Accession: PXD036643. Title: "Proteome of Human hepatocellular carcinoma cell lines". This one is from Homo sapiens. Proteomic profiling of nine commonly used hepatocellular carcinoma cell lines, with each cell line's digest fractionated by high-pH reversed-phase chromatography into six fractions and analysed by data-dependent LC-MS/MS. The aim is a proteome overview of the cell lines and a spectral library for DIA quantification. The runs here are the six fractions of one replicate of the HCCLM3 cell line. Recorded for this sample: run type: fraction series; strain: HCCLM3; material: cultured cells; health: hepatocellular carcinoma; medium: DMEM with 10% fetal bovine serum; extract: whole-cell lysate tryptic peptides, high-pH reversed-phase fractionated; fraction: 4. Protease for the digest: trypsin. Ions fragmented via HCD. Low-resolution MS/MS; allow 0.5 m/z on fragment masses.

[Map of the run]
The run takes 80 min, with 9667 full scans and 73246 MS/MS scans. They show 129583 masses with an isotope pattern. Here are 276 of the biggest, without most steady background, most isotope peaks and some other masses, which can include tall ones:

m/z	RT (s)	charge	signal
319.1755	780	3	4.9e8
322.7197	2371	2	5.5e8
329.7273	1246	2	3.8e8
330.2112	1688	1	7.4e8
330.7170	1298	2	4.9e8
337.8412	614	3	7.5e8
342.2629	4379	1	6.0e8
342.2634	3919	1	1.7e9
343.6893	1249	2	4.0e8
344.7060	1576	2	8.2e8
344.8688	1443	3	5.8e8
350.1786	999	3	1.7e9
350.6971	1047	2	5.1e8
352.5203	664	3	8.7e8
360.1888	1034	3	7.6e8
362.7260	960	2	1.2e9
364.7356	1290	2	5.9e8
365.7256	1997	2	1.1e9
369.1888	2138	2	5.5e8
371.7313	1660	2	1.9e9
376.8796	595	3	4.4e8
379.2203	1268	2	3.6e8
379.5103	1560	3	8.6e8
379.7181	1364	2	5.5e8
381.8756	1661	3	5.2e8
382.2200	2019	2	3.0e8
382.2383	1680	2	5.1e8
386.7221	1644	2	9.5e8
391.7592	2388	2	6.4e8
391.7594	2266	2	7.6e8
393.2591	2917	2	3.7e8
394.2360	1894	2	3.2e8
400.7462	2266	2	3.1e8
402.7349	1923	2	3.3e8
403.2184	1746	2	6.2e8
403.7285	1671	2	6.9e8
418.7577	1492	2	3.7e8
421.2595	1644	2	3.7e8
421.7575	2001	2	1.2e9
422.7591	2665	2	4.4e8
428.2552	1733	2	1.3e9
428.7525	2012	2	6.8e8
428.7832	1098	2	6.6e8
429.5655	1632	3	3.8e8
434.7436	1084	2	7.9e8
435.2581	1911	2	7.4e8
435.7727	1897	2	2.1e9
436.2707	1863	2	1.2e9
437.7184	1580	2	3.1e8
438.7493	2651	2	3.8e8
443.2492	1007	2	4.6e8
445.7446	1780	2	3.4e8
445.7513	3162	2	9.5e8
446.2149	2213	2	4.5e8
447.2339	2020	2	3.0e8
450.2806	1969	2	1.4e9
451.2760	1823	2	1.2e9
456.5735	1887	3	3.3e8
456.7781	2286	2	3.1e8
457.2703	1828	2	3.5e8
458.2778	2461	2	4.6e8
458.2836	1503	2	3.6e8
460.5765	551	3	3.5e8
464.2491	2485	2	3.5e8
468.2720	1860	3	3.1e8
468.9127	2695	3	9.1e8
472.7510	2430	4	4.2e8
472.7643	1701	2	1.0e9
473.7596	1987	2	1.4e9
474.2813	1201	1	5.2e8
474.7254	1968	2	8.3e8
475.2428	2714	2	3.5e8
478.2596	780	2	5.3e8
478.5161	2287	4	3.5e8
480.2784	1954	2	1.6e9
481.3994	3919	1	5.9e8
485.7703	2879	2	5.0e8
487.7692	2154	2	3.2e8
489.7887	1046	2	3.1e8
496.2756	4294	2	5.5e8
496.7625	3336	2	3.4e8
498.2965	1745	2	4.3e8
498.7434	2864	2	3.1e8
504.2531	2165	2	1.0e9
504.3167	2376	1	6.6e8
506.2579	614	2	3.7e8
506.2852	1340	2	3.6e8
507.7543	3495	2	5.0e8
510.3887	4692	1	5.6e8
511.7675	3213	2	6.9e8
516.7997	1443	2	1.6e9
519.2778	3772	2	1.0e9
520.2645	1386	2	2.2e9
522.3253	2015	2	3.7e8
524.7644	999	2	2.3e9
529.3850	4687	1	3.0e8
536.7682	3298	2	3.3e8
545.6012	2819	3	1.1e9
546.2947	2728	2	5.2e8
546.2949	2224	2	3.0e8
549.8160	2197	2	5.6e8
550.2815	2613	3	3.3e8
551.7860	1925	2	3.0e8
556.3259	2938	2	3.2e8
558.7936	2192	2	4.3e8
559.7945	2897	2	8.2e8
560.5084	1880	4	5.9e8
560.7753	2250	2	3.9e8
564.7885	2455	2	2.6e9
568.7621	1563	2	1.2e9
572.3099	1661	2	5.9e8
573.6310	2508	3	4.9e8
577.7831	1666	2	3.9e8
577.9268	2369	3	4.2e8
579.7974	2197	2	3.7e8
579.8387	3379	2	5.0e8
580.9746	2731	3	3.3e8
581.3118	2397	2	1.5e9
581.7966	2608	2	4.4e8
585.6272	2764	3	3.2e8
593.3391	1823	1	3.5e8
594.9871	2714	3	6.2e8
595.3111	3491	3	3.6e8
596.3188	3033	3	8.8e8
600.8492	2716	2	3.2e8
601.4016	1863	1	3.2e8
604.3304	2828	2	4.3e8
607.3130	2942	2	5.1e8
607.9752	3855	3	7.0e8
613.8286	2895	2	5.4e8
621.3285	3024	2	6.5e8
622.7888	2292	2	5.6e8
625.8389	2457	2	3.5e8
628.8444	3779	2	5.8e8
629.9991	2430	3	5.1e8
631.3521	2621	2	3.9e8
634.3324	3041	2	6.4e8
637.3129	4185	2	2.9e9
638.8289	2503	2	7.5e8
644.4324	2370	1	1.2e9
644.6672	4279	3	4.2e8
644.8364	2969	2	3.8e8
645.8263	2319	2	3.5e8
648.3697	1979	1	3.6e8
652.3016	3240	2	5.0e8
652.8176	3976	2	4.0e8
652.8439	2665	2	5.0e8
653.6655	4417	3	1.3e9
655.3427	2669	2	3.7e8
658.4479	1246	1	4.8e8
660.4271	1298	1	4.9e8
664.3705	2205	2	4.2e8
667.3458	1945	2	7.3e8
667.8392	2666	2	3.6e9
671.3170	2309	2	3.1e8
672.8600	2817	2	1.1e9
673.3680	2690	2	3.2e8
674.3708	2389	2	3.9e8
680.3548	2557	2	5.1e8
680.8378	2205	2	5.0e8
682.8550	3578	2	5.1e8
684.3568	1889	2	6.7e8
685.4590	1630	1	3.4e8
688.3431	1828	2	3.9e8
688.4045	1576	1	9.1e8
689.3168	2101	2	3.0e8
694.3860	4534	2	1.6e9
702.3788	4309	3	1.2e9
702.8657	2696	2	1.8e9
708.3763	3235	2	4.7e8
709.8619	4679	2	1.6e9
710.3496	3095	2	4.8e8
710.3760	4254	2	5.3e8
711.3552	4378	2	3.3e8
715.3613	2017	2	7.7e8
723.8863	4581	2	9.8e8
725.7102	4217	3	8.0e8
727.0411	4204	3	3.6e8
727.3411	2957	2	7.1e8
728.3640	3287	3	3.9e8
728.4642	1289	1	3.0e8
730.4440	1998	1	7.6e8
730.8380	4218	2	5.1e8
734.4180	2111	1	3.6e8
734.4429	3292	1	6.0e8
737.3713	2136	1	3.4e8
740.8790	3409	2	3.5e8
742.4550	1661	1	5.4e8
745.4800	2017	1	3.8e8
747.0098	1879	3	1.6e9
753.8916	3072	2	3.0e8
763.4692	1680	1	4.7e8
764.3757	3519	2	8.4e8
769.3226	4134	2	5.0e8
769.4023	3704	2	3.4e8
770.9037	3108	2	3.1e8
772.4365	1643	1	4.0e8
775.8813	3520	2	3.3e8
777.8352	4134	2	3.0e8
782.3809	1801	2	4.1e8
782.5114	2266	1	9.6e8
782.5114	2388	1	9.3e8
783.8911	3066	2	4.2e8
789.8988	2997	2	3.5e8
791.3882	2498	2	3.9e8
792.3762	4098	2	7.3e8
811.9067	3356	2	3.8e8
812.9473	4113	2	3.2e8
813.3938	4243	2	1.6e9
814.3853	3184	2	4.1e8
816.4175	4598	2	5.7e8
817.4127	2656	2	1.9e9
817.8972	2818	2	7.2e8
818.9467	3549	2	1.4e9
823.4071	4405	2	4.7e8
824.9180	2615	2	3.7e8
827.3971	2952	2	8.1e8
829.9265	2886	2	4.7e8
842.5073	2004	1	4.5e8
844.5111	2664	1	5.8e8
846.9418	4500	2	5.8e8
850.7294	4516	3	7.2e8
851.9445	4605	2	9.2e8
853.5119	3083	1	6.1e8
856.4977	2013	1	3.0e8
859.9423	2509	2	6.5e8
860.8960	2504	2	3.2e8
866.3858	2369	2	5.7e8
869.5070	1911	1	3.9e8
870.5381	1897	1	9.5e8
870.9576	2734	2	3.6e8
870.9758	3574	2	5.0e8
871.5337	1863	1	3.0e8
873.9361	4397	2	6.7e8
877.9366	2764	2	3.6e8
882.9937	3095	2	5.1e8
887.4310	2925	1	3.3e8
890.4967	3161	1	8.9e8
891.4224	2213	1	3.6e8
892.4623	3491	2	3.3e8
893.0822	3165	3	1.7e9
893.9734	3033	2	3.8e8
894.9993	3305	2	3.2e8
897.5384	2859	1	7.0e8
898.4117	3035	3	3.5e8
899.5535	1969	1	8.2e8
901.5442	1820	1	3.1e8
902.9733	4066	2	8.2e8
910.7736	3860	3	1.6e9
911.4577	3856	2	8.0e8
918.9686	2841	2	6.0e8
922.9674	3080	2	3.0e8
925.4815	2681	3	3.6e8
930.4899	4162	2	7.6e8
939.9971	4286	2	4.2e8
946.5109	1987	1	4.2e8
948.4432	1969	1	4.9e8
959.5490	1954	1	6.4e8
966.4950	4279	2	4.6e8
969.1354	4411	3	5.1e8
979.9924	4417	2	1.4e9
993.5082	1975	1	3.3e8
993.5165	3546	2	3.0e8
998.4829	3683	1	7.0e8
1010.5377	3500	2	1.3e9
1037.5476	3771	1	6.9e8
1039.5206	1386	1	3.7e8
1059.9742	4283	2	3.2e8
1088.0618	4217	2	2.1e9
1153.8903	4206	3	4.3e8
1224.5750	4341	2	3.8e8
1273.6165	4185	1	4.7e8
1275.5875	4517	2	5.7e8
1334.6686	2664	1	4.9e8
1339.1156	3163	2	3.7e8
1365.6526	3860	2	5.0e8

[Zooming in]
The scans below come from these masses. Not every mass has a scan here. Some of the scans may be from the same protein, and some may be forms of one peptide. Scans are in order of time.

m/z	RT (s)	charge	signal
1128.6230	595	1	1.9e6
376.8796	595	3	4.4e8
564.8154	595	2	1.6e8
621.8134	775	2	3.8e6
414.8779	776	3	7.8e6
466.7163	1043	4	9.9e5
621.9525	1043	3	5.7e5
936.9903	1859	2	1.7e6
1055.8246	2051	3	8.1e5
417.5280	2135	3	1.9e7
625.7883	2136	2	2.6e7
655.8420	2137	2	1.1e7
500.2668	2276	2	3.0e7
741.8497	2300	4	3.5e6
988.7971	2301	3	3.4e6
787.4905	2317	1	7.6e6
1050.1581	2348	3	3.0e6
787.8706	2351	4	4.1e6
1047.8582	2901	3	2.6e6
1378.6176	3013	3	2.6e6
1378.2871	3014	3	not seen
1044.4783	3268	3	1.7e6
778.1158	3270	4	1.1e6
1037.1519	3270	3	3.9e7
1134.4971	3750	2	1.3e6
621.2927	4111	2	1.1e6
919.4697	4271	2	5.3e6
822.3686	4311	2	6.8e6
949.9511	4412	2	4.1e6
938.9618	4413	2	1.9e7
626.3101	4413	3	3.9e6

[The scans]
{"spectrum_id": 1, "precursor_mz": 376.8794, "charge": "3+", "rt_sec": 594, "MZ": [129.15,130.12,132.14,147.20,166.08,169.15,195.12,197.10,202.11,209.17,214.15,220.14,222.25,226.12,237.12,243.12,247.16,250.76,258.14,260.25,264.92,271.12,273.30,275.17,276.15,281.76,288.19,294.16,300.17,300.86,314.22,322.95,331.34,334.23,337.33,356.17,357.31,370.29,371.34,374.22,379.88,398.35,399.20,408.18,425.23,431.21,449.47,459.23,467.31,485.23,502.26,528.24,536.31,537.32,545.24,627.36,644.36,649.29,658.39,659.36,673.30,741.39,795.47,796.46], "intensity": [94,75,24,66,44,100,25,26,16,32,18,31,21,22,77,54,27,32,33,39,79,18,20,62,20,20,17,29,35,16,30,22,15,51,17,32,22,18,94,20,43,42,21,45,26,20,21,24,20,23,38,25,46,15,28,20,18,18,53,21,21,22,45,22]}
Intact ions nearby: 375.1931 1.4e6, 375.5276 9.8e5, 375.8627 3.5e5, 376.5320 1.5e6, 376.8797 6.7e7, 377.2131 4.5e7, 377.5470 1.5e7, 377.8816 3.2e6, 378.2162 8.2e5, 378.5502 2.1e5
Interpreted peaks:
147.20 y1
260.25 y2
502.26 y4
658.39 y6
795.47 y7
398.35 y7²⁺
197.10 b2
334.23 b3
528.24 b5
264.92 b5²⁺
627.36 b6
314.22 b6²⁺
741.39 b7
129.15 y1-H2O
370.29 y3-H2O
169.15 a2
659.36 y6 M+1
796.46 y7 M+1
Best hit: PVHHGVNQLK [0.90] or KEEEKPLQK [0.05]
The evidence is split between these peptides.
From: Large ribosomal subunit protein eL15 (RPL15, P61313)

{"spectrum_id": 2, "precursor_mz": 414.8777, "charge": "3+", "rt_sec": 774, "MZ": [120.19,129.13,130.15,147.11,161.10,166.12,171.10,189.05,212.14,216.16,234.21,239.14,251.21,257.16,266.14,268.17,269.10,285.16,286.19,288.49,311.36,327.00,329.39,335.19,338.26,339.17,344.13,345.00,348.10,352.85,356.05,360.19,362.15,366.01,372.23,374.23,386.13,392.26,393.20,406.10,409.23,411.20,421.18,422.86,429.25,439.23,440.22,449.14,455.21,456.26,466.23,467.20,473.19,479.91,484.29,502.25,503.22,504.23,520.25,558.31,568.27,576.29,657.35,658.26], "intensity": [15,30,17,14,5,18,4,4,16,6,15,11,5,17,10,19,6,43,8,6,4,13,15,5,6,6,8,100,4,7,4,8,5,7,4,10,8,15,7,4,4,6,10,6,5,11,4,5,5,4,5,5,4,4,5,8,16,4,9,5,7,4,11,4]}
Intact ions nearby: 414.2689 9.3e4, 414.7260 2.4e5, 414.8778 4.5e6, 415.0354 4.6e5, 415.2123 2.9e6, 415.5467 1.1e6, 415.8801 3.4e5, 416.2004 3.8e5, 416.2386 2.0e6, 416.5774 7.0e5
Interpreted peaks:
147.11 y1
234.21 y2
335.19 y3
392.26 y4
520.25 y5
657.35 y6
329.39 y6²⁺
429.25 y8²⁺
479.91 y9²⁺
285.16 b2
386.13 b3
473.19 b4
129.13 y1-H2O
216.16 y2-H2O
374.23 y4-H2O
502.25 y5-H2O
503.22 y5-NH3
568.27 b5-H2O
257.16 a2
120.19 imm F
504.23 y5-NH3 M+1
658.26 y6 M+1
Best hit: FHTSLHQGTSK [0.99]
From: Dematin (DMTN, Q08495)

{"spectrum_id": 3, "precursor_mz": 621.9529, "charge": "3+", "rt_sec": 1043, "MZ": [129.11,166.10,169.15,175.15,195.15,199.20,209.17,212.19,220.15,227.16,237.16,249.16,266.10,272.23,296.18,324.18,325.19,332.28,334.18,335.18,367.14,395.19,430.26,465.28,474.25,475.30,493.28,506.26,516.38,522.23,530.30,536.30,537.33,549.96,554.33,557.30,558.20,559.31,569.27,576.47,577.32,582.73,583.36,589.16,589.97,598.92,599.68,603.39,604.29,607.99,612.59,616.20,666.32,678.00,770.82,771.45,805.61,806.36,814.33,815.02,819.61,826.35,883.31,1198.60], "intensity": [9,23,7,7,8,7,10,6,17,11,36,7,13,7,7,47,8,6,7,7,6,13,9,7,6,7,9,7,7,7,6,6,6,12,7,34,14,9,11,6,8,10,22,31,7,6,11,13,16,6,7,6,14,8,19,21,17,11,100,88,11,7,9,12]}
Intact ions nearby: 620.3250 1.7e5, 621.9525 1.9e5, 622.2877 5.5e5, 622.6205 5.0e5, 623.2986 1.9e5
Interpreted peaks:
175.15 y1
272.23 y2
569.27 y4
826.35 y6
678.00 y10²⁺
770.82 y12²⁺
814.33 y13²⁺
883.31 y14²⁺
589.16 y14³⁺
237.16 b2
324.18 b3
805.61 y13-H2O²⁺
220.15 b2-NH3
209.17 a2
296.18 a3
599.68 y9²⁺ or b10²⁺
666.32 y5 or b6
1198.60 b10 or y9
Best hit: VHSGERPFQC[+57.0215]PHC[+57.0215]PR [0.99]
From: Zinc finger protein 581 (ZNF581, Q9P0T4)

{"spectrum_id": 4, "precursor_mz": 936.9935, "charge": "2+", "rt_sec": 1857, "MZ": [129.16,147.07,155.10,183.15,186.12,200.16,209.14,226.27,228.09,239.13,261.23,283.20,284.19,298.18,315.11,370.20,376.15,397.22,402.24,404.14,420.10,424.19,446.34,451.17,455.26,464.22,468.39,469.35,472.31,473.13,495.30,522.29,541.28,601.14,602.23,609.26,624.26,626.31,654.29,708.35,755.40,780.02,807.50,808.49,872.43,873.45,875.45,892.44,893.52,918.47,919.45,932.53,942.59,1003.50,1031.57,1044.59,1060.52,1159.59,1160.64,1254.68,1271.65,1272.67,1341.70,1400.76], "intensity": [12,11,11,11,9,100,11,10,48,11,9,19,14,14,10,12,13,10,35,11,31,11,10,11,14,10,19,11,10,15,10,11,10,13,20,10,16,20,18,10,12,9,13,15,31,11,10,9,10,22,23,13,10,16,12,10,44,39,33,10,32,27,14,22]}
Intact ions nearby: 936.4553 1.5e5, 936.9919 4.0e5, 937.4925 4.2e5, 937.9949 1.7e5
Interpreted peaks:
147.07 y1
376.15 y4
624.26 y6
1003.50 y10
1060.52 y11
1159.59 y12
1272.67 y13
1400.76 y14
780.02 y16²⁺
228.09 b2
315.11 b3
402.24 b4
473.13 b5
601.14 b6
129.16 y1-H2O
1254.68 y13-H2O
298.18 b3-NH3
455.26 b5-H2O
200.16 a2
1160.64 y12 M+1
Best hit: NISSAQIVGPGPKPEASAK with a sodium ion in place of a proton (+21.982 Da) (unlocalised) [0.90]
From: IST1 homolog (IST1, P53990)

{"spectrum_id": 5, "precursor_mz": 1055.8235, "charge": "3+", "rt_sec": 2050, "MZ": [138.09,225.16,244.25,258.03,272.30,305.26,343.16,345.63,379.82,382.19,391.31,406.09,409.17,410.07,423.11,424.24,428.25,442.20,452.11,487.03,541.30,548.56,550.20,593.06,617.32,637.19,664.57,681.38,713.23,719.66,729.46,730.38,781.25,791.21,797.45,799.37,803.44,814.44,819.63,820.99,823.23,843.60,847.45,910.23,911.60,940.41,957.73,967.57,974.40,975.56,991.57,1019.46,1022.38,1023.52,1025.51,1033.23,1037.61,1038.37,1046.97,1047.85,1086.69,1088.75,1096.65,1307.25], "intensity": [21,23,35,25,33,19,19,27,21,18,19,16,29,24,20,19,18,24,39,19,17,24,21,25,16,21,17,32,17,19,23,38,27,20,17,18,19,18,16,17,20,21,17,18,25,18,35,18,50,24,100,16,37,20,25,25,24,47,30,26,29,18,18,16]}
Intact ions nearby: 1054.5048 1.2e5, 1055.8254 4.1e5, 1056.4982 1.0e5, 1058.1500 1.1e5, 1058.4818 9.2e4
Interpreted peaks:
305.26 y3
442.20 y4
541.30 y5
729.46 y7
847.45 y16²⁺
1046.97 y20²⁺
409.17 b4
345.63 b7²⁺
803.44 b8
1088.75 b22²⁺
814.44 b17-H2O²⁺
637.19 y18³⁺ or y12²⁺
1086.69 y10 or y21-H2O²⁺
Best hit: SPHSPSPIATPPSQSSSC[+57.0215]SDAPM[+15.9949]LSTVHSAK selected as M+1 [0.99]
From: Bcl-2-associated transcription factor 1 (BCLAF1, Q9NYF8)

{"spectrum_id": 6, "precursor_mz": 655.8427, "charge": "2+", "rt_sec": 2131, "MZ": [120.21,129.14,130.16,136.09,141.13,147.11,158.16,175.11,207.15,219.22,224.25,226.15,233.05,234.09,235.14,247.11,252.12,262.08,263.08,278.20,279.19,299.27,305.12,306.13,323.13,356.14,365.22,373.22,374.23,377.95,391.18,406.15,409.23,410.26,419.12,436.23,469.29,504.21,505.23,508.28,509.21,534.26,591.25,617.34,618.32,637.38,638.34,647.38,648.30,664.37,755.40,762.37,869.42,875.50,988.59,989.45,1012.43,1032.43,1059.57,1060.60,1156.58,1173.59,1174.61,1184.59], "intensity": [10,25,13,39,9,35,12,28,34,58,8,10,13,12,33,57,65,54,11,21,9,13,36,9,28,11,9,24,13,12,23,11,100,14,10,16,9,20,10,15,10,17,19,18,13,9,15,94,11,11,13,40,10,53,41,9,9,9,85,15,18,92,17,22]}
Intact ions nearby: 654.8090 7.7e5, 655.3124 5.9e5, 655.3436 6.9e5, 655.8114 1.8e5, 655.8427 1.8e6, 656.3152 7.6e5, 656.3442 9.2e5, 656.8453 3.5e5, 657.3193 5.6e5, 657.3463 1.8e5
Interpreted peaks:
175.11 y1
406.15 y4
534.26 y5
647.38 y6
762.37 y7
875.50 y8
988.59 y9
1059.57 y10
1173.59 y11
252.12 b2
323.13 b3
436.23 b4
664.37 b6
1156.58 y11-NH3
235.14 b2-NH3
305.12 b3-H2O
419.12 b4-NH3
224.25 a2
648.30 y6 M+1
989.45 y9 M+1
1060.60 y10 M+1
1174.61 y11 M+1
Best hit: HNALLDIQSSGR [0.99]
From: Eukaryotic translation initiation factor 3 subunit C-like protein (EIF3CL, B5ME19) (or a close relative)

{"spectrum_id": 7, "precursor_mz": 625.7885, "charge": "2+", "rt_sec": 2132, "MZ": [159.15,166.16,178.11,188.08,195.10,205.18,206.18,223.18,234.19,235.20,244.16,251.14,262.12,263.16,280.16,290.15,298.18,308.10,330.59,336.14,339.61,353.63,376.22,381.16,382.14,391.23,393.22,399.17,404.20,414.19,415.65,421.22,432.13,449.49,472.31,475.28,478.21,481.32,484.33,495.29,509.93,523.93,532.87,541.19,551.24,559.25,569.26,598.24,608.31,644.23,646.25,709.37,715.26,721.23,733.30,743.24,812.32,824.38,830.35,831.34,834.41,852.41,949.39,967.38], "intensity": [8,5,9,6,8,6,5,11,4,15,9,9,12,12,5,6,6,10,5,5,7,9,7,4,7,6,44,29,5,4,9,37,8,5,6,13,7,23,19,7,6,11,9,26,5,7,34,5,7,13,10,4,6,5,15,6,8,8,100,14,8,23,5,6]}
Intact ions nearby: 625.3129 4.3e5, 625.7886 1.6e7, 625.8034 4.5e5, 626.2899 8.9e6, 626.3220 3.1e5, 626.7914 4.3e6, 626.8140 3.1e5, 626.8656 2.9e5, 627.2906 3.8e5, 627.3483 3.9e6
Interpreted peaks:
205.18 y1
262.12 y2
399.17 y3
559.25 y4
646.25 y5
569.26 y10²⁺
852.41 b8
523.93 b10²⁺
244.16 y2-H2O
381.16 y3-H2O
834.41 b8-H2O
824.38 a8
541.19 y4-H2O or y9²⁺
159.15 imm W
Best hit: LGVHPTSC[+57.0215]HGW [0.98]
From: L-lactate dehydrogenase C chain (LDHC, P07864)

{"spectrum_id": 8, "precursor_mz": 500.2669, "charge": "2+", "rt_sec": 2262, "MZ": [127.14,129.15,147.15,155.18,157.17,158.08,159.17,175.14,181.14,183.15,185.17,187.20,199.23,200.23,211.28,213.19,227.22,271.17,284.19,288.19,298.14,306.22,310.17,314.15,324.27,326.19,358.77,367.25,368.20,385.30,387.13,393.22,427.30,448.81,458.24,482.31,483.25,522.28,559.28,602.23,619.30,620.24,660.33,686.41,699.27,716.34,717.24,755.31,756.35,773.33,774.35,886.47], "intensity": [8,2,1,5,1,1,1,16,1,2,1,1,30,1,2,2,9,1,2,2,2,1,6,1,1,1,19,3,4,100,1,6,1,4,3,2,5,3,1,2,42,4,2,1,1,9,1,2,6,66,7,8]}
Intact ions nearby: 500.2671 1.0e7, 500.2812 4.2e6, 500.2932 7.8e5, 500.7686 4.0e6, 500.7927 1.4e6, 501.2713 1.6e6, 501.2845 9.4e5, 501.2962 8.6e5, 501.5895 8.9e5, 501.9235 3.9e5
Interpreted peaks:
175.14 y1
393.22 y3
522.28 y4
619.30 y5
310.17 y5²⁺
716.34 y6
358.77 y6²⁺
773.33 y7
886.47 y8
227.22 b2
755.31 y7-H2O
756.35 y7-NH3
199.23 a2
620.24 y5 M+1
717.24 y6 M+1
774.35 y7 M+1
Best hit: LLGPPESMR [0.99]
From: Eukaryotic translation initiation factor 3 subunit C-like protein (EIF3CL, B5ME19) (or a close relative)

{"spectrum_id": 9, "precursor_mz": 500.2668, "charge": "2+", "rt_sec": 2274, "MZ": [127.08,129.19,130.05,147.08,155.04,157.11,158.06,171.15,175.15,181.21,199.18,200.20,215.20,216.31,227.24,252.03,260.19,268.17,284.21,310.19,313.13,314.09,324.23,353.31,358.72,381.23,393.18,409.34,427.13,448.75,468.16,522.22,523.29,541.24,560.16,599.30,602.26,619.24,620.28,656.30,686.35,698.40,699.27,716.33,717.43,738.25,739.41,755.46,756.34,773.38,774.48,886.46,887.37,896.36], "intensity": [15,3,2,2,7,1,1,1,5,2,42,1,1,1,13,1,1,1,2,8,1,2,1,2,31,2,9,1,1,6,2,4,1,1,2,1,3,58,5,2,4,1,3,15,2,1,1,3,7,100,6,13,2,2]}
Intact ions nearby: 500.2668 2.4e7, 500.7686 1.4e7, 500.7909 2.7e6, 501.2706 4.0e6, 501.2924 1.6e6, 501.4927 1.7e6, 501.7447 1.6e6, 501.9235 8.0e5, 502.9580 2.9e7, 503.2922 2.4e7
The same precursor as scan 8 and at about the same time. The peaks in common include that scan's y3, y4, y5, y5²⁺, y6, y6²⁺, y7 and y8.
Interpreted peaks:
175.15 y1
393.18 y3
522.22 y4
619.24 y5
310.19 y5²⁺
716.33 y6
358.72 y6²⁺
773.38 y7
886.46 y8
227.24 b2
284.21 b3
602.26 y5-NH3
699.27 y6-NH3
755.46 y7-H2O
756.34 y7-NH3
199.18 a2
523.29 y4 M+1
620.28 y5 M+1
717.43 y6 M+1
774.48 y7 M+1
887.37 y8 M+1
Best hit: LLGPPESMR [0.99]
From: Eukaryotic translation initiation factor 3 subunit C-like protein (EIF3CL, B5ME19) (or a close relative)

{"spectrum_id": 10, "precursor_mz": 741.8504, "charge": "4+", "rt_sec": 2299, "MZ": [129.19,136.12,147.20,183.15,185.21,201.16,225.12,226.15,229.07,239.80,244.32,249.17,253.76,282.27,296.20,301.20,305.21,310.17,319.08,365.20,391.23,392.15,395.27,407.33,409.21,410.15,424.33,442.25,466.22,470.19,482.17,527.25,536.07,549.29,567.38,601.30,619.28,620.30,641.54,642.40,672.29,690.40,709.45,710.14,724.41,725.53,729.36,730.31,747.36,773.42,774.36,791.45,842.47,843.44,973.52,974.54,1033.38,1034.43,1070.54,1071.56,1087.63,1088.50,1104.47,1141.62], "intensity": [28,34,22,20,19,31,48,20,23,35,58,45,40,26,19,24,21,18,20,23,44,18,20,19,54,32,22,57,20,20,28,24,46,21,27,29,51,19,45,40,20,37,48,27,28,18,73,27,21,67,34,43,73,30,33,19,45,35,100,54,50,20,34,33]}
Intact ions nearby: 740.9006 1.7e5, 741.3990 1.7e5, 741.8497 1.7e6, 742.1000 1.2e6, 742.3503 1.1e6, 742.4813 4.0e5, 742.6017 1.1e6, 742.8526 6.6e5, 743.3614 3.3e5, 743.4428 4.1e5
Interpreted peaks:
147.20 y1
305.21 y3
442.25 y4
642.40 y6
729.36 y7
365.20 y7²⁺
842.47 y8
973.52 y9
1070.54 y10
1141.62 y11
1087.63 y21²⁺
225.12 b2
409.21 b4
253.76 b5²⁺
619.28 b6
310.17 b6²⁺
690.40 b7
791.45 b8
129.19 y1-H2O
424.33 y4-H2O
391.23 b4-H2O
773.42 b8-H2O
601.30 b6-H2O or b12²⁺
672.29 b7-H2O or y13²⁺
620.30 b6 M+1
730.31 y7 M+1
774.36 b8-H2O M+1
843.44 y8 M+1
974.54 y9 M+1
1071.56 y10 M+1
Best hit: HSPSPIATPPSQSSSC[+57.0215]SDAPMLSTVHSAK [0.99]
From: Bcl-2-associated transcription factor 1 (BCLAF1, Q9NYF8)

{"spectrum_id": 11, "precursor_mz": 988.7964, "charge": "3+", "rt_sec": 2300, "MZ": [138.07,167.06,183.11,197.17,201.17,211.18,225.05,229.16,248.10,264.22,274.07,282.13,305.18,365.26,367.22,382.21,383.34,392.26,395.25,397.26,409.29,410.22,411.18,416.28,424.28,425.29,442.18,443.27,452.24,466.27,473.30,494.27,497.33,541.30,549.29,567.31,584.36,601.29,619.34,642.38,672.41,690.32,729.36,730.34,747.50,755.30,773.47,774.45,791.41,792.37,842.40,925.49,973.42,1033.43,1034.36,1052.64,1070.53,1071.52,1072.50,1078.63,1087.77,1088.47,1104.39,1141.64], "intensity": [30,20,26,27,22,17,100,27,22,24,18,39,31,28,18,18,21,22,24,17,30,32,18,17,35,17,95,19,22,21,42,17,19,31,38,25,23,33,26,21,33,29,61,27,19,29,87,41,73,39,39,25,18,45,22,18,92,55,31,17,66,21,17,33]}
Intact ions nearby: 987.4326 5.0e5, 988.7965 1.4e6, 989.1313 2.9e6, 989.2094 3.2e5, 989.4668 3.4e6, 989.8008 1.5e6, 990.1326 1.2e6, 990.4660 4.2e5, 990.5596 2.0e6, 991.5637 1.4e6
Same neutral mass as scan 10, at another charge and at about the same time. The peaks in common include that scan's y6, y7, y7²⁺, y8, y9, y10, y11 and y21²⁺.
Interpreted peaks:
305.18 y3
442.18 y4
541.30 y5
642.38 y6
729.36 y7
365.26 y7²⁺
842.40 y8
973.42 y9
1070.53 y10
1141.64 y11
1087.77 y21²⁺
225.05 b2
409.29 b4
619.34 b6
690.32 b7
791.41 b8
1078.63 y21-H2O²⁺
197.17 a2
601.29 b6-H2O or b12²⁺
672.41 y13²⁺ or b7-H2O
443.27 y4 M+1
730.34 y7 M+1
792.37 b8 M+1
1071.52 y10 M+1
Best hit: HSPSPIATPPSQSSSC[+57.0215]SDAPMLSTVHSAK [0.99]
From: Bcl-2-associated transcription factor 1 (BCLAF1, Q9NYF8)

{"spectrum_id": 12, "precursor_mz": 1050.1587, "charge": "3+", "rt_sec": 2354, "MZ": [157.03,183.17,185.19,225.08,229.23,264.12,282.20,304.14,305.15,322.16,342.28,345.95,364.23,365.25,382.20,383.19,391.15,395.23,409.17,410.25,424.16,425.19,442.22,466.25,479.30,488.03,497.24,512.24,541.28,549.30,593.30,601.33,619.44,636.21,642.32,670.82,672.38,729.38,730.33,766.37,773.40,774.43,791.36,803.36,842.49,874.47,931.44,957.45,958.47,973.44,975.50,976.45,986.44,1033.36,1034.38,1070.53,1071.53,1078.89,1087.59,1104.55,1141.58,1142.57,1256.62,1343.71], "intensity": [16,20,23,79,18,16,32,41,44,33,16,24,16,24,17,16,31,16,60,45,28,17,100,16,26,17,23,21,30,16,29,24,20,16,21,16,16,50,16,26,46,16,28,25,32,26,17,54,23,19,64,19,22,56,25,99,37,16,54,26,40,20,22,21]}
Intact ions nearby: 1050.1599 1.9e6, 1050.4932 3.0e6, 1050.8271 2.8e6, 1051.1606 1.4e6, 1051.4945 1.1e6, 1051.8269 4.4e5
Compared with scan 10, the neutral mass is about 184.08 Da heavier. Shared peaks include scan 10's y6, y7, y7²⁺, y8, y9, y10, y11 and y21²⁺. Shifted by that mass, divided by the ion's charge: scan 10's b2 to 409.17 (b4 here), b4 to 593.30 (b6 here), b5²⁺ to 345.95 (b7²⁺ here), b6 to 803.36 (b8 here), b7 to 874.47 (b9 here).
Interpreted peaks:
305.15 y3
442.22 y4
541.28 y5
642.32 y6
729.38 y7
365.25 y7²⁺
842.49 y8
973.44 y9
1070.53 y10
1141.58 y11
1343.71 y13
1087.59 y21²⁺
185.19 b2
322.16 b3
409.17 b4
593.30 b6
345.95 b7²⁺
803.36 b8
874.47 b9
975.50 b10
424.16 y4-H2O
304.14 b3-H2O
391.15 b4-H2O
957.45 b10-H2O
157.03 a2
672.38 y13²⁺ or b7-H2O
1256.62 y12 or b13
730.33 y7 M+1
958.47 b10-H2O M+1
976.45 b10 M+1
1071.53 y10 M+1
1142.57 y11 M+1
Best hit: SPHSPSPIATPPSQSSSC[+57.0215]SDAPMLSTVHSAK [0.99]
From: Bcl-2-associated transcription factor 1 (BCLAF1, Q9NYF8)

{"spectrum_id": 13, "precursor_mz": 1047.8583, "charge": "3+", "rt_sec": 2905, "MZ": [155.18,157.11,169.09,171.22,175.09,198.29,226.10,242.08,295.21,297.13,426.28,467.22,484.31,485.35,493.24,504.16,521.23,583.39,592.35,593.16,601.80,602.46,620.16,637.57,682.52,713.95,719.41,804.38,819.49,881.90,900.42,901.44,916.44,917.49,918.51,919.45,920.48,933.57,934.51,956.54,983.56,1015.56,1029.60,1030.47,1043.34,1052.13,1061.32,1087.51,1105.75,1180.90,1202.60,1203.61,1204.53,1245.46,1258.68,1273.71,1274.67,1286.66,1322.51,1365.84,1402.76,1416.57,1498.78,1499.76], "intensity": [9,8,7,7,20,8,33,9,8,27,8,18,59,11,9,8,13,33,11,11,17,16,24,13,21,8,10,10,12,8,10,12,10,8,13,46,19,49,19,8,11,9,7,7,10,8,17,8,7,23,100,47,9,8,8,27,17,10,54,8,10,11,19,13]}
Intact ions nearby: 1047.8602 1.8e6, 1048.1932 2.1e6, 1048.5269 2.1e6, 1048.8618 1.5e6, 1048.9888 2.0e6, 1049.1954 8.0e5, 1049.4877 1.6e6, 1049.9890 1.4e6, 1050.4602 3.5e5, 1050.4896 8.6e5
Interpreted peaks:
175.09 y1
484.31 y4
583.39 y5
682.52 y6
819.49 y7
933.57 y8
1105.75 y10
1202.60 y11
601.80 y11²⁺
1273.71 y12
637.57 y12²⁺
1498.78 y14
1245.46 y24²⁺
1322.51 y26²⁺
881.90 y26³⁺
1365.84 y27²⁺
171.22 b2
804.38 b9
1286.66 b14
157.11 y1-H2O
916.44 y8-NH3
1030.47 y9-H2O
1087.51 y10-H2O
919.45 y18-H2O²⁺
983.56 y19-H2O²⁺
297.13 b4-H2O
713.95 b16-H2O²⁺
467.22 y4-NH3 or y8²⁺
485.35 y4 M+1
934.51 y8 M+1
1203.61 y11 M+1
1274.67 y12 M+1
1499.76 y14 M+1
Best hit: VASGPSPGEGISPQSAQAPQAPGDNHVVPVLR with a sodium ion in place of a proton (+21.982 Da); the site is not settled [0.90]
From: Major vault protein (MVP, Q14764)

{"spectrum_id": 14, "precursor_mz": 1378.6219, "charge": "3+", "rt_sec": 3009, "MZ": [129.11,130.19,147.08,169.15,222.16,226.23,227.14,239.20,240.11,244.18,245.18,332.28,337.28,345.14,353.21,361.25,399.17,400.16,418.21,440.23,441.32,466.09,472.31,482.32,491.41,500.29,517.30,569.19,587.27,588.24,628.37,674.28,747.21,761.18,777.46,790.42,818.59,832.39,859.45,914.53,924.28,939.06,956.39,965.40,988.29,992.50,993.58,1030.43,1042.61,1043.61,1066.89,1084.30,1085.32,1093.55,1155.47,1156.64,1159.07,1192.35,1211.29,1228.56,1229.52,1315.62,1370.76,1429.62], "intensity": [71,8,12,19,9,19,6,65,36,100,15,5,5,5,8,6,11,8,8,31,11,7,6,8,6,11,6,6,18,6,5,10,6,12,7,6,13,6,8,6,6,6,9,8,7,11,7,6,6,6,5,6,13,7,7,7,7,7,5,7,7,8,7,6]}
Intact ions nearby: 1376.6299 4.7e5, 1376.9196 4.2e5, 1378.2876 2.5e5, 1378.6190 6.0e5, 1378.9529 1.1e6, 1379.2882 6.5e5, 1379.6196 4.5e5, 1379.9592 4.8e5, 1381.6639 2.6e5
Interpreted peaks:
147.08 y1
244.18 y2
440.23 y4
587.27 y5
761.18 y7
818.59 y8
992.50 y10
1155.47 y11
1370.76 y13
239.20 b2-H2O
956.39 b9-H2O
1042.61 b19-H2O²⁺
129.11 b2²⁺ or y1-H2O
674.28 y6 or b13²⁺
441.32 y4 M+1
588.24 y5 M+1
993.58 y10 M+1
Best hit: QKPATETSMNTASHSLC[+57.0215]EQTMVNSENTYSSGSSFPVPK selected as M+1 [0.90]
From: Desmoglein-2 (DSG2, Q14126)

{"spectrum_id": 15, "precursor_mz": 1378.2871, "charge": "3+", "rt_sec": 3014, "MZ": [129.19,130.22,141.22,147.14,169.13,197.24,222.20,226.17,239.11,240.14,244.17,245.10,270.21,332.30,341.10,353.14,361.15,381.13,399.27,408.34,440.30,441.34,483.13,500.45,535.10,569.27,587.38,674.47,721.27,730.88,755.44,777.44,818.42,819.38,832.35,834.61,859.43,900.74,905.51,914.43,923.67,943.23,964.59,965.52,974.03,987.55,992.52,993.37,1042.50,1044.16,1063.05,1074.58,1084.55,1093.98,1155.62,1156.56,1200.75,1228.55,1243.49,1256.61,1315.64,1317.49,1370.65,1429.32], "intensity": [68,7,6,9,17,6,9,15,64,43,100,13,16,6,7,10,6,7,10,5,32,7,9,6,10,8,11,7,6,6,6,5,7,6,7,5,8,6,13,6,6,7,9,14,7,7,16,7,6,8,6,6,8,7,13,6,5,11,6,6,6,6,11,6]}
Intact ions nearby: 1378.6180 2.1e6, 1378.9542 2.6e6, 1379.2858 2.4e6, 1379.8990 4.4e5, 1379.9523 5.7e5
Interpreted peaks:
147.14 y1
244.17 y2
440.30 y4
587.38 y5
818.42 y8
905.51 y9
992.52 y10
1155.62 y11
1256.61 y12
1370.65 y13
226.17 y2-H2O
239.11 b2-H2O
408.34 b4-NH3
1243.49 b12-NH3
129.19 b2²⁺ or y1-H2O
441.34 y4 M+1
993.37 y10 M+1
1156.56 y11 M+1
Best hit: QKPATETSMNTASHSLC[+57.0215]EQTMVNSENTYSSGSSFPVPK [0.90]
From: Desmoglein-2 (DSG2, Q14126)

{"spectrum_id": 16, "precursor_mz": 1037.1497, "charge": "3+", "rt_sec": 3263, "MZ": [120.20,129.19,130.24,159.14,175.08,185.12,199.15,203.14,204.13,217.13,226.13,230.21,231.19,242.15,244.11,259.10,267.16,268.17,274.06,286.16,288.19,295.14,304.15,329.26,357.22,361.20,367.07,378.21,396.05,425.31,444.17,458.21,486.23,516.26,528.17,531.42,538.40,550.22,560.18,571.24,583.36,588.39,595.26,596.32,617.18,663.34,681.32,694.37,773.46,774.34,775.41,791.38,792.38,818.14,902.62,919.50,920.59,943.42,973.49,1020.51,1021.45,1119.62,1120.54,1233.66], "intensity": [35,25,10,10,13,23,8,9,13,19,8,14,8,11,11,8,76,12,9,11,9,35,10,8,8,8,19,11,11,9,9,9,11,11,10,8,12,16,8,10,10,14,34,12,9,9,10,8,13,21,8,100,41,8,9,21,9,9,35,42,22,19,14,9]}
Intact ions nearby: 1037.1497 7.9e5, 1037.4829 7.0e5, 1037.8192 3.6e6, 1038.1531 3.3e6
Interpreted peaks:
204.13 y2
367.07 y3
538.40 y5
595.26 y6
694.37 y7
791.38 y8
919.50 y9
1020.51 y10
1119.62 y11
681.32 y13²⁺
818.14 y16²⁺
583.36 y17³⁺
295.14 b2
129.19 y1-H2O
378.21 b3-H2O
267.16 a2
396.05 b3 or y8²⁺
774.34 y8-NH3 or y15²⁺
120.20 imm F
596.32 y6 M+1
792.38 y8 M+1
920.59 y9 M+1
1021.45 y10 M+1
1120.54 y11 M+1
Best hit: FFTTGSDSESESSLSGEELVTKPVGGNYGK [0.99]
From: Eukaryotic translation initiation factor 3 subunit C-like protein (EIF3CL, B5ME19) (or a close relative)

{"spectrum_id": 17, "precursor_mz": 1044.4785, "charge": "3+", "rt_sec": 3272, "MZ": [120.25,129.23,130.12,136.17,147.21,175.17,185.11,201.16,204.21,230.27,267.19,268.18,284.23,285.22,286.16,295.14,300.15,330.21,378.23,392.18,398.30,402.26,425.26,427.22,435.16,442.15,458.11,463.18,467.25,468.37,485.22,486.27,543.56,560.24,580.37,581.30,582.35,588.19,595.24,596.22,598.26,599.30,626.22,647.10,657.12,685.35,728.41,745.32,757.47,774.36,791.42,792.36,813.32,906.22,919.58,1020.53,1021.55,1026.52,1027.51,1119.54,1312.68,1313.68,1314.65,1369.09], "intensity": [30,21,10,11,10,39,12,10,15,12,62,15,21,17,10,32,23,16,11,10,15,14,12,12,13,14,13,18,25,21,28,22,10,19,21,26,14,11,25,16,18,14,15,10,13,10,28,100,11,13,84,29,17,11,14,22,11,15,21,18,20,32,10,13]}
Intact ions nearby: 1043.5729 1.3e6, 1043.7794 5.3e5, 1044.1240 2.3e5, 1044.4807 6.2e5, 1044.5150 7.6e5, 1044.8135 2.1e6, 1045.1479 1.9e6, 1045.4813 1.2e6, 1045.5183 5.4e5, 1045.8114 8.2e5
Interpreted peaks:
147.21 y1
204.21 y2
595.24 y6
791.42 y8
919.58 y9
1020.53 y10
1119.54 y11
1026.52 y20²⁺
1369.09 y27²⁺
295.14 b2
463.18 y4-H2O
378.23 b3-H2O
267.19 a2
774.36 y15²⁺ or y8-NH3
120.25 imm F
136.17 imm Y
792.36 y8 M+1
1021.55 y10 M+1
Best hit: FFTTGSDSESESSLSGEELVTKPVGGNYGK, carrying a sodium ion in place of a proton (+21.982 Da) at an undetermined site [0.40]
From: Eukaryotic translation initiation factor 3 subunit C-like protein (EIF3CL, B5ME19) (or a close relative), if the peptide is right

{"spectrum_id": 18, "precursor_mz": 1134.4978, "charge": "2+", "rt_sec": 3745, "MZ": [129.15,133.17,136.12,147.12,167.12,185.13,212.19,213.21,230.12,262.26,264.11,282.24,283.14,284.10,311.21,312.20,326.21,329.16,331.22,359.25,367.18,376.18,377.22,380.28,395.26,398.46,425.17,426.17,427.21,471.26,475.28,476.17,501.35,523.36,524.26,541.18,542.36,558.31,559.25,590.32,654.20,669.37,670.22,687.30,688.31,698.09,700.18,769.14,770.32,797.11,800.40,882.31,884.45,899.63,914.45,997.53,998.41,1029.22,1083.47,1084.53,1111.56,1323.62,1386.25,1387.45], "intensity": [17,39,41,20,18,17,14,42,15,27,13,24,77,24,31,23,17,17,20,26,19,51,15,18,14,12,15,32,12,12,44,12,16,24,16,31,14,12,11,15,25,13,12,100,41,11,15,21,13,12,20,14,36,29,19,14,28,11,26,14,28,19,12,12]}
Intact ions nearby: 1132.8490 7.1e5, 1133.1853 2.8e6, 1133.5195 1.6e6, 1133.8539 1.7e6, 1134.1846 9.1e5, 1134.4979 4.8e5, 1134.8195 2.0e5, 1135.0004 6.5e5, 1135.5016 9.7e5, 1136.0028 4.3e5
Interpreted peaks:
147.12 y1
262.26 y2
376.18 y3
475.28 y4
590.32 y5
687.30 y6
800.40 y7
914.45 y8
899.63 y16²⁺
311.21 b2
471.26 b3
129.15 y1-H2O
359.25 y3-NH3
669.37 y6-H2O
283.14 a2
136.12 imm Y
377.22 y3 M+1
476.17 y4 M+1
688.31 y6 M+1
Best hit: FYC[+57.0215]PPSLQMDDNLPDVNDK [0.99]
From: Zinc finger protein 800 (ZNF800, Q2TB10)

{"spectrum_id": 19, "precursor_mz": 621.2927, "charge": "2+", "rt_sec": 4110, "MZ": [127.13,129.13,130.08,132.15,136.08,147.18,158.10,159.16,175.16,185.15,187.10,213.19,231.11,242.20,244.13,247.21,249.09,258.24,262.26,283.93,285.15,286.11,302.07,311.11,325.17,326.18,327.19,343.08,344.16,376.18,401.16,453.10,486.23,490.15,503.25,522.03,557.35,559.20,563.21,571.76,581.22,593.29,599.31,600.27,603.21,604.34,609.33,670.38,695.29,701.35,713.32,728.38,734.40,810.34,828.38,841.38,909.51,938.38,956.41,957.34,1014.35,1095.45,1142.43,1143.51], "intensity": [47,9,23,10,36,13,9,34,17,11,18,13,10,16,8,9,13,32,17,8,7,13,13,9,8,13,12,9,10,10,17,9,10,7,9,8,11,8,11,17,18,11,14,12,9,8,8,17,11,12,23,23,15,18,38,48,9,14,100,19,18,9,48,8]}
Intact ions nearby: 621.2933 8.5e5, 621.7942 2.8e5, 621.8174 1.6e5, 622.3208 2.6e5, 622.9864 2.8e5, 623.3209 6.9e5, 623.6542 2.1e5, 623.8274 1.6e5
Interpreted peaks:
147.18 y1
262.26 y2
581.22 y5
728.38 y6
841.38 y7
956.41 y8
1142.43 y9
571.76 y9²⁺
286.11 b2
401.16 b3
909.51 b7
1095.45 b9
129.13 y1-H2O
130.08 y1-NH3
244.13 y2-H2O
938.38 y8-H2O
258.24 a2
486.23 a4
159.16 imm W
957.34 y8 M+1
1143.51 y9 M+1
Best hit: VWDLFPEADK, carrying a sodium ion in place of a proton (+21.982 Da) at an undetermined site [0.90]
From: Eukaryotic translation initiation factor 3 subunit C-like protein (EIF3CL, B5ME19) (or a close relative)

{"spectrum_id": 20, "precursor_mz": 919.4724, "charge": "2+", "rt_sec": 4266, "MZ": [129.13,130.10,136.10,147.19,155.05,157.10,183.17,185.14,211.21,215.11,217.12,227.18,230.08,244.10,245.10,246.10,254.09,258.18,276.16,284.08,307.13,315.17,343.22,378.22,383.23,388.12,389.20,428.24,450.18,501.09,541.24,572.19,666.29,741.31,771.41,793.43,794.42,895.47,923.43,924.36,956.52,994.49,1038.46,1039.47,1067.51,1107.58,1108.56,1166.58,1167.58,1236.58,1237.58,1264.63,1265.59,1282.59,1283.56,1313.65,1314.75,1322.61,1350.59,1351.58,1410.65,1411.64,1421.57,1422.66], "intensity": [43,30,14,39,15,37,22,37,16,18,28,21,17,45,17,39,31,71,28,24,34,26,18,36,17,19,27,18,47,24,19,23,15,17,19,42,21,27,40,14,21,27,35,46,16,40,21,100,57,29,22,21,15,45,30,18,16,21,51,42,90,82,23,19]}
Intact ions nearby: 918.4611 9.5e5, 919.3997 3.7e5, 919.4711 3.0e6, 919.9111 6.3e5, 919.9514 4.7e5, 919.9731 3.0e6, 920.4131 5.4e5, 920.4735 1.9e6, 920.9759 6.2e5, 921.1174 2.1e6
Interpreted peaks:
147.19 y1
276.16 y2
389.20 y3
793.43 y7
956.52 y8
1166.58 y10
1313.65 y11
1410.65 y12
185.14 b2
428.24 b4
1350.59 b12
129.13 y1-H2O
258.18 y2-H2O
157.10 a2
741.31 a7
1322.61 a12
136.10 imm Y
794.42 y7 M+1
1167.58 y10 M+1
1314.75 y11 M+1
1351.58 b12 M+1
1411.64 y12 M+1
Best hit: LAQDPFPLYPGEVLEK + a sodium ion in place of a proton (+21.982 Da) (site open) [0.90]
From: Major vault protein (MVP, Q14764)

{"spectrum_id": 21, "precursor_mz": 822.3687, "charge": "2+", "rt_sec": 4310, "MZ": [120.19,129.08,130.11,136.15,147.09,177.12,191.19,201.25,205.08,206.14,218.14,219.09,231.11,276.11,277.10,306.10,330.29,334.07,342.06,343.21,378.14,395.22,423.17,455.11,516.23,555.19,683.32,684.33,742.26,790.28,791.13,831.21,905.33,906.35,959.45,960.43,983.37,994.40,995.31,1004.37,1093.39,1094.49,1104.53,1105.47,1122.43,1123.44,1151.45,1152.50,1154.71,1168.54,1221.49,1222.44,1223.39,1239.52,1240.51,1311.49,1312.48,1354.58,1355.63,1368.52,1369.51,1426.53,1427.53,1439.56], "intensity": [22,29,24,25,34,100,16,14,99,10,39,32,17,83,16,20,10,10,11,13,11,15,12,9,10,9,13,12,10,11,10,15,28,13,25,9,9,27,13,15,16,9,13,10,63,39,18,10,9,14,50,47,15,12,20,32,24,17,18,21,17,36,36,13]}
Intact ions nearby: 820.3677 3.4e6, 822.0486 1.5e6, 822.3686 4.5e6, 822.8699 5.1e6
Interpreted peaks: no ion series assigned
Best hit: no peptide assigned

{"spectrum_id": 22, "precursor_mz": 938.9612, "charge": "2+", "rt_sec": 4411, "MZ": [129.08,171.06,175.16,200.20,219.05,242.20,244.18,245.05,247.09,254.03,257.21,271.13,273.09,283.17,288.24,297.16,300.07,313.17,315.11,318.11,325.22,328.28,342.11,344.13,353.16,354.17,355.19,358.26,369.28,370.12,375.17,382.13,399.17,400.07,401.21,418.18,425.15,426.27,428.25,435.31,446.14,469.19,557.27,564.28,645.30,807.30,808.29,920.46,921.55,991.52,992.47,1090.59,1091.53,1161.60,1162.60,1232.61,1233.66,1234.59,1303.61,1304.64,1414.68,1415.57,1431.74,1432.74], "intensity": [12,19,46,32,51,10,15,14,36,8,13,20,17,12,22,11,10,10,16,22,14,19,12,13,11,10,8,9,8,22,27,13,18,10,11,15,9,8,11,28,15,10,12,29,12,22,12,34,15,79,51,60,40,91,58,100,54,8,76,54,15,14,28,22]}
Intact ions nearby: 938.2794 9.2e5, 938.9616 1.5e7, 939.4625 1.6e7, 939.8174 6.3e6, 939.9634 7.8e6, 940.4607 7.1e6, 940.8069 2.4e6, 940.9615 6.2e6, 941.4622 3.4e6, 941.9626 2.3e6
Interpreted peaks:
175.16 y1
288.24 y2
435.31 y3
564.28 y4
807.30 y6
920.46 y7
991.52 y8
1090.59 y9
1161.60 y10
1232.61 y11
1303.61 y12
1431.74 y13
247.09 b2
318.11 b3
375.17 b4
446.14 b5
645.30 b7
271.13 y2-NH3
300.07 b3-H2O
428.25 b5-H2O
557.27 b6-NH3
219.05 a2
418.18 a5
1414.68 y13-NH3 or a15
808.29 y6 M+1
921.55 y7 M+1
992.47 y8 M+1
1091.53 y9 M+1
1162.60 y10 M+1
1233.66 y11 M+1
1304.64 y12 M+1
1432.74 y13 M+1
Best hit: DMAGAQAAAVALNEEFLR [0.99]
From: Desmoglein-2 (DSG2, Q14126)

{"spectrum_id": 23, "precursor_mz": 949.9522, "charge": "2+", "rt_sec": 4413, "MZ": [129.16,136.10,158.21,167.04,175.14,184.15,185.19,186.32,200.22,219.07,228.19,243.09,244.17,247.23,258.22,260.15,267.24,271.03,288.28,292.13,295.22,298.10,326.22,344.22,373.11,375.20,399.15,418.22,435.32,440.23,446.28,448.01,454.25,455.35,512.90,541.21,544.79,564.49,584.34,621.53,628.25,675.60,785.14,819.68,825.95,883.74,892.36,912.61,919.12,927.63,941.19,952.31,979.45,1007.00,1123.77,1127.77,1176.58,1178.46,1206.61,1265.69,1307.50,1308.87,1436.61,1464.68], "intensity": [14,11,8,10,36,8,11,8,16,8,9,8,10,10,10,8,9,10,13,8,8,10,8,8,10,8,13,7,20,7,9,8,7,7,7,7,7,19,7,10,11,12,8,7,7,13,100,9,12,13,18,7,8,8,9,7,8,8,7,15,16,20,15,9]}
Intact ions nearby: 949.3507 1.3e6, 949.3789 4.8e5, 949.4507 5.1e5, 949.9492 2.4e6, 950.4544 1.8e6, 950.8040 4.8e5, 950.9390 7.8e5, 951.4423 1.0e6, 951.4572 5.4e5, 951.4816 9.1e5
Interpreted peaks: no ion series assigned
Best hit: not identified

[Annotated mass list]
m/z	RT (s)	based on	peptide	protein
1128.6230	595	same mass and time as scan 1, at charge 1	PVHHGVNQLK	RPL15
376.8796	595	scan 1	PVHHGVNQLK	RPL15
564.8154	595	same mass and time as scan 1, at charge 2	PVHHGVNQLK	RPL15
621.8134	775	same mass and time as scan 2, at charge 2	FHTSLHQGTSK	DMTN
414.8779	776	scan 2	FHTSLHQGTSK	DMTN
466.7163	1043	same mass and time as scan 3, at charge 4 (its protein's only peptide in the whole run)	VHSGERPFQC[+57.0215]PHC[+57.0215]PR	ZNF581 (rests on one peptide)
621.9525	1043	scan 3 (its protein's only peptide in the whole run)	VHSGERPFQC[+57.0215]PHC[+57.0215]PR	ZNF581 (rests on one peptide)
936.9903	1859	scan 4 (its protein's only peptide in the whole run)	NISSAQIVGPGPKPEASAK with a sodium ion in place of a proton (+21.982 Da) (unlocalised)	IST1 (rests on one peptide)
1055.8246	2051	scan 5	SPHSPSPIATPPSQSSSC[+57.0215]SDAPM[+15.9949]LSTVHSAK selected as M+1	BCLAF1
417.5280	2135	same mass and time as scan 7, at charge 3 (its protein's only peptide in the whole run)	LGVHPTSC[+57.0215]HGW	LDHC (rests on one peptide)
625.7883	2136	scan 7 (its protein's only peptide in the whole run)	LGVHPTSC[+57.0215]HGW	LDHC (rests on one peptide)
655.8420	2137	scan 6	HNALLDIQSSGR	EIF3CL (or a close relative)
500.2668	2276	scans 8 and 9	LLGPPESMR	EIF3CL (or a close relative)
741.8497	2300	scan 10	HSPSPIATPPSQSSSC[+57.0215]SDAPMLSTVHSAK	BCLAF1
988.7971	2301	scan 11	HSPSPIATPPSQSSSC[+57.0215]SDAPMLSTVHSAK	BCLAF1
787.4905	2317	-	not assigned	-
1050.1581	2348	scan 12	SPHSPSPIATPPSQSSSC[+57.0215]SDAPMLSTVHSAK	BCLAF1
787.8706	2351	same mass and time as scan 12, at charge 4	SPHSPSPIATPPSQSSSC[+57.0215]SDAPMLSTVHSAK	BCLAF1
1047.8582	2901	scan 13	VASGPSPGEGISPQSAQAPQAPGDNHVVPVLR, carrying a sodium ion in place of a proton (+21.982 Da) at an undetermined site	MVP
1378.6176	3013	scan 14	QKPATETSMNTASHSLC[+57.0215]EQTMVNSENTYSSGSSFPVPK selected as M+1	DSG2
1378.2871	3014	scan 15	QKPATETSMNTASHSLC[+57.0215]EQTMVNSENTYSSGSSFPVPK	DSG2
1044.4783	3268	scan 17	FFTTGSDSESESSLSGEELVTKPVGGNYGK with a sodium ion in place of a proton (+21.982 Da); the site is not settled (only a guess)	EIF3CL (or a close relative), if the peptide is right
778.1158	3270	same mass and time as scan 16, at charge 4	FFTTGSDSESESSLSGEELVTKPVGGNYGK	EIF3CL (or a close relative)
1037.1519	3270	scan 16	FFTTGSDSESESSLSGEELVTKPVGGNYGK	EIF3CL (or a close relative)
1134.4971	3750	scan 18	FYC[+57.0215]PPSLQMDDNLPDVNDK	ZNF800
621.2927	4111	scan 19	VWDLFPEADK, carrying a sodium ion in place of a proton (+21.982 Da) at an undetermined site	EIF3CL (or a close relative)
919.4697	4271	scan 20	LAQDPFPLYPGEVLEK with a sodium ion in place of a proton (+21.982 Da) (unlocalised)	MVP
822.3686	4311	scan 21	not assigned	-
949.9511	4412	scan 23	not assigned	-
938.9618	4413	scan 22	DMAGAQAAAVALNEEFLR	DSG2
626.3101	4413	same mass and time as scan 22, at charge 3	DMAGAQAAAVALNEEFLR	DSG2

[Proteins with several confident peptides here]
- Scans 5, 10, 11 and 12: 2 peptides of Bcl-2-associated transcription factor 1 (BCLAF1, Q9NYF8). These scans cover residues 225-255 of its 920 residues.
- Scans 6, 8, 9, 16 and 19: 4 peptides of Eukaryotic translation initiation factor 3 subunit C-like protein (EIF3CL, B5ME19). These scans cover residues 4-33, 631-642, 727-735 and 766-775 of its 914 residues. Each could also come from a close relative. Scan 17 may belong here too.
- Scans 13 and 20: 2 peptides of Major vault protein (MVP, Q14764). These scans cover residues 92-107 and 862-893 of its 893 residues.
- Scans 14, 15 and 22: 2 peptides of Desmoglein-2 (DSG2, Q14126). These scans cover residues 756-773 and 855-892 of its 1118 residues.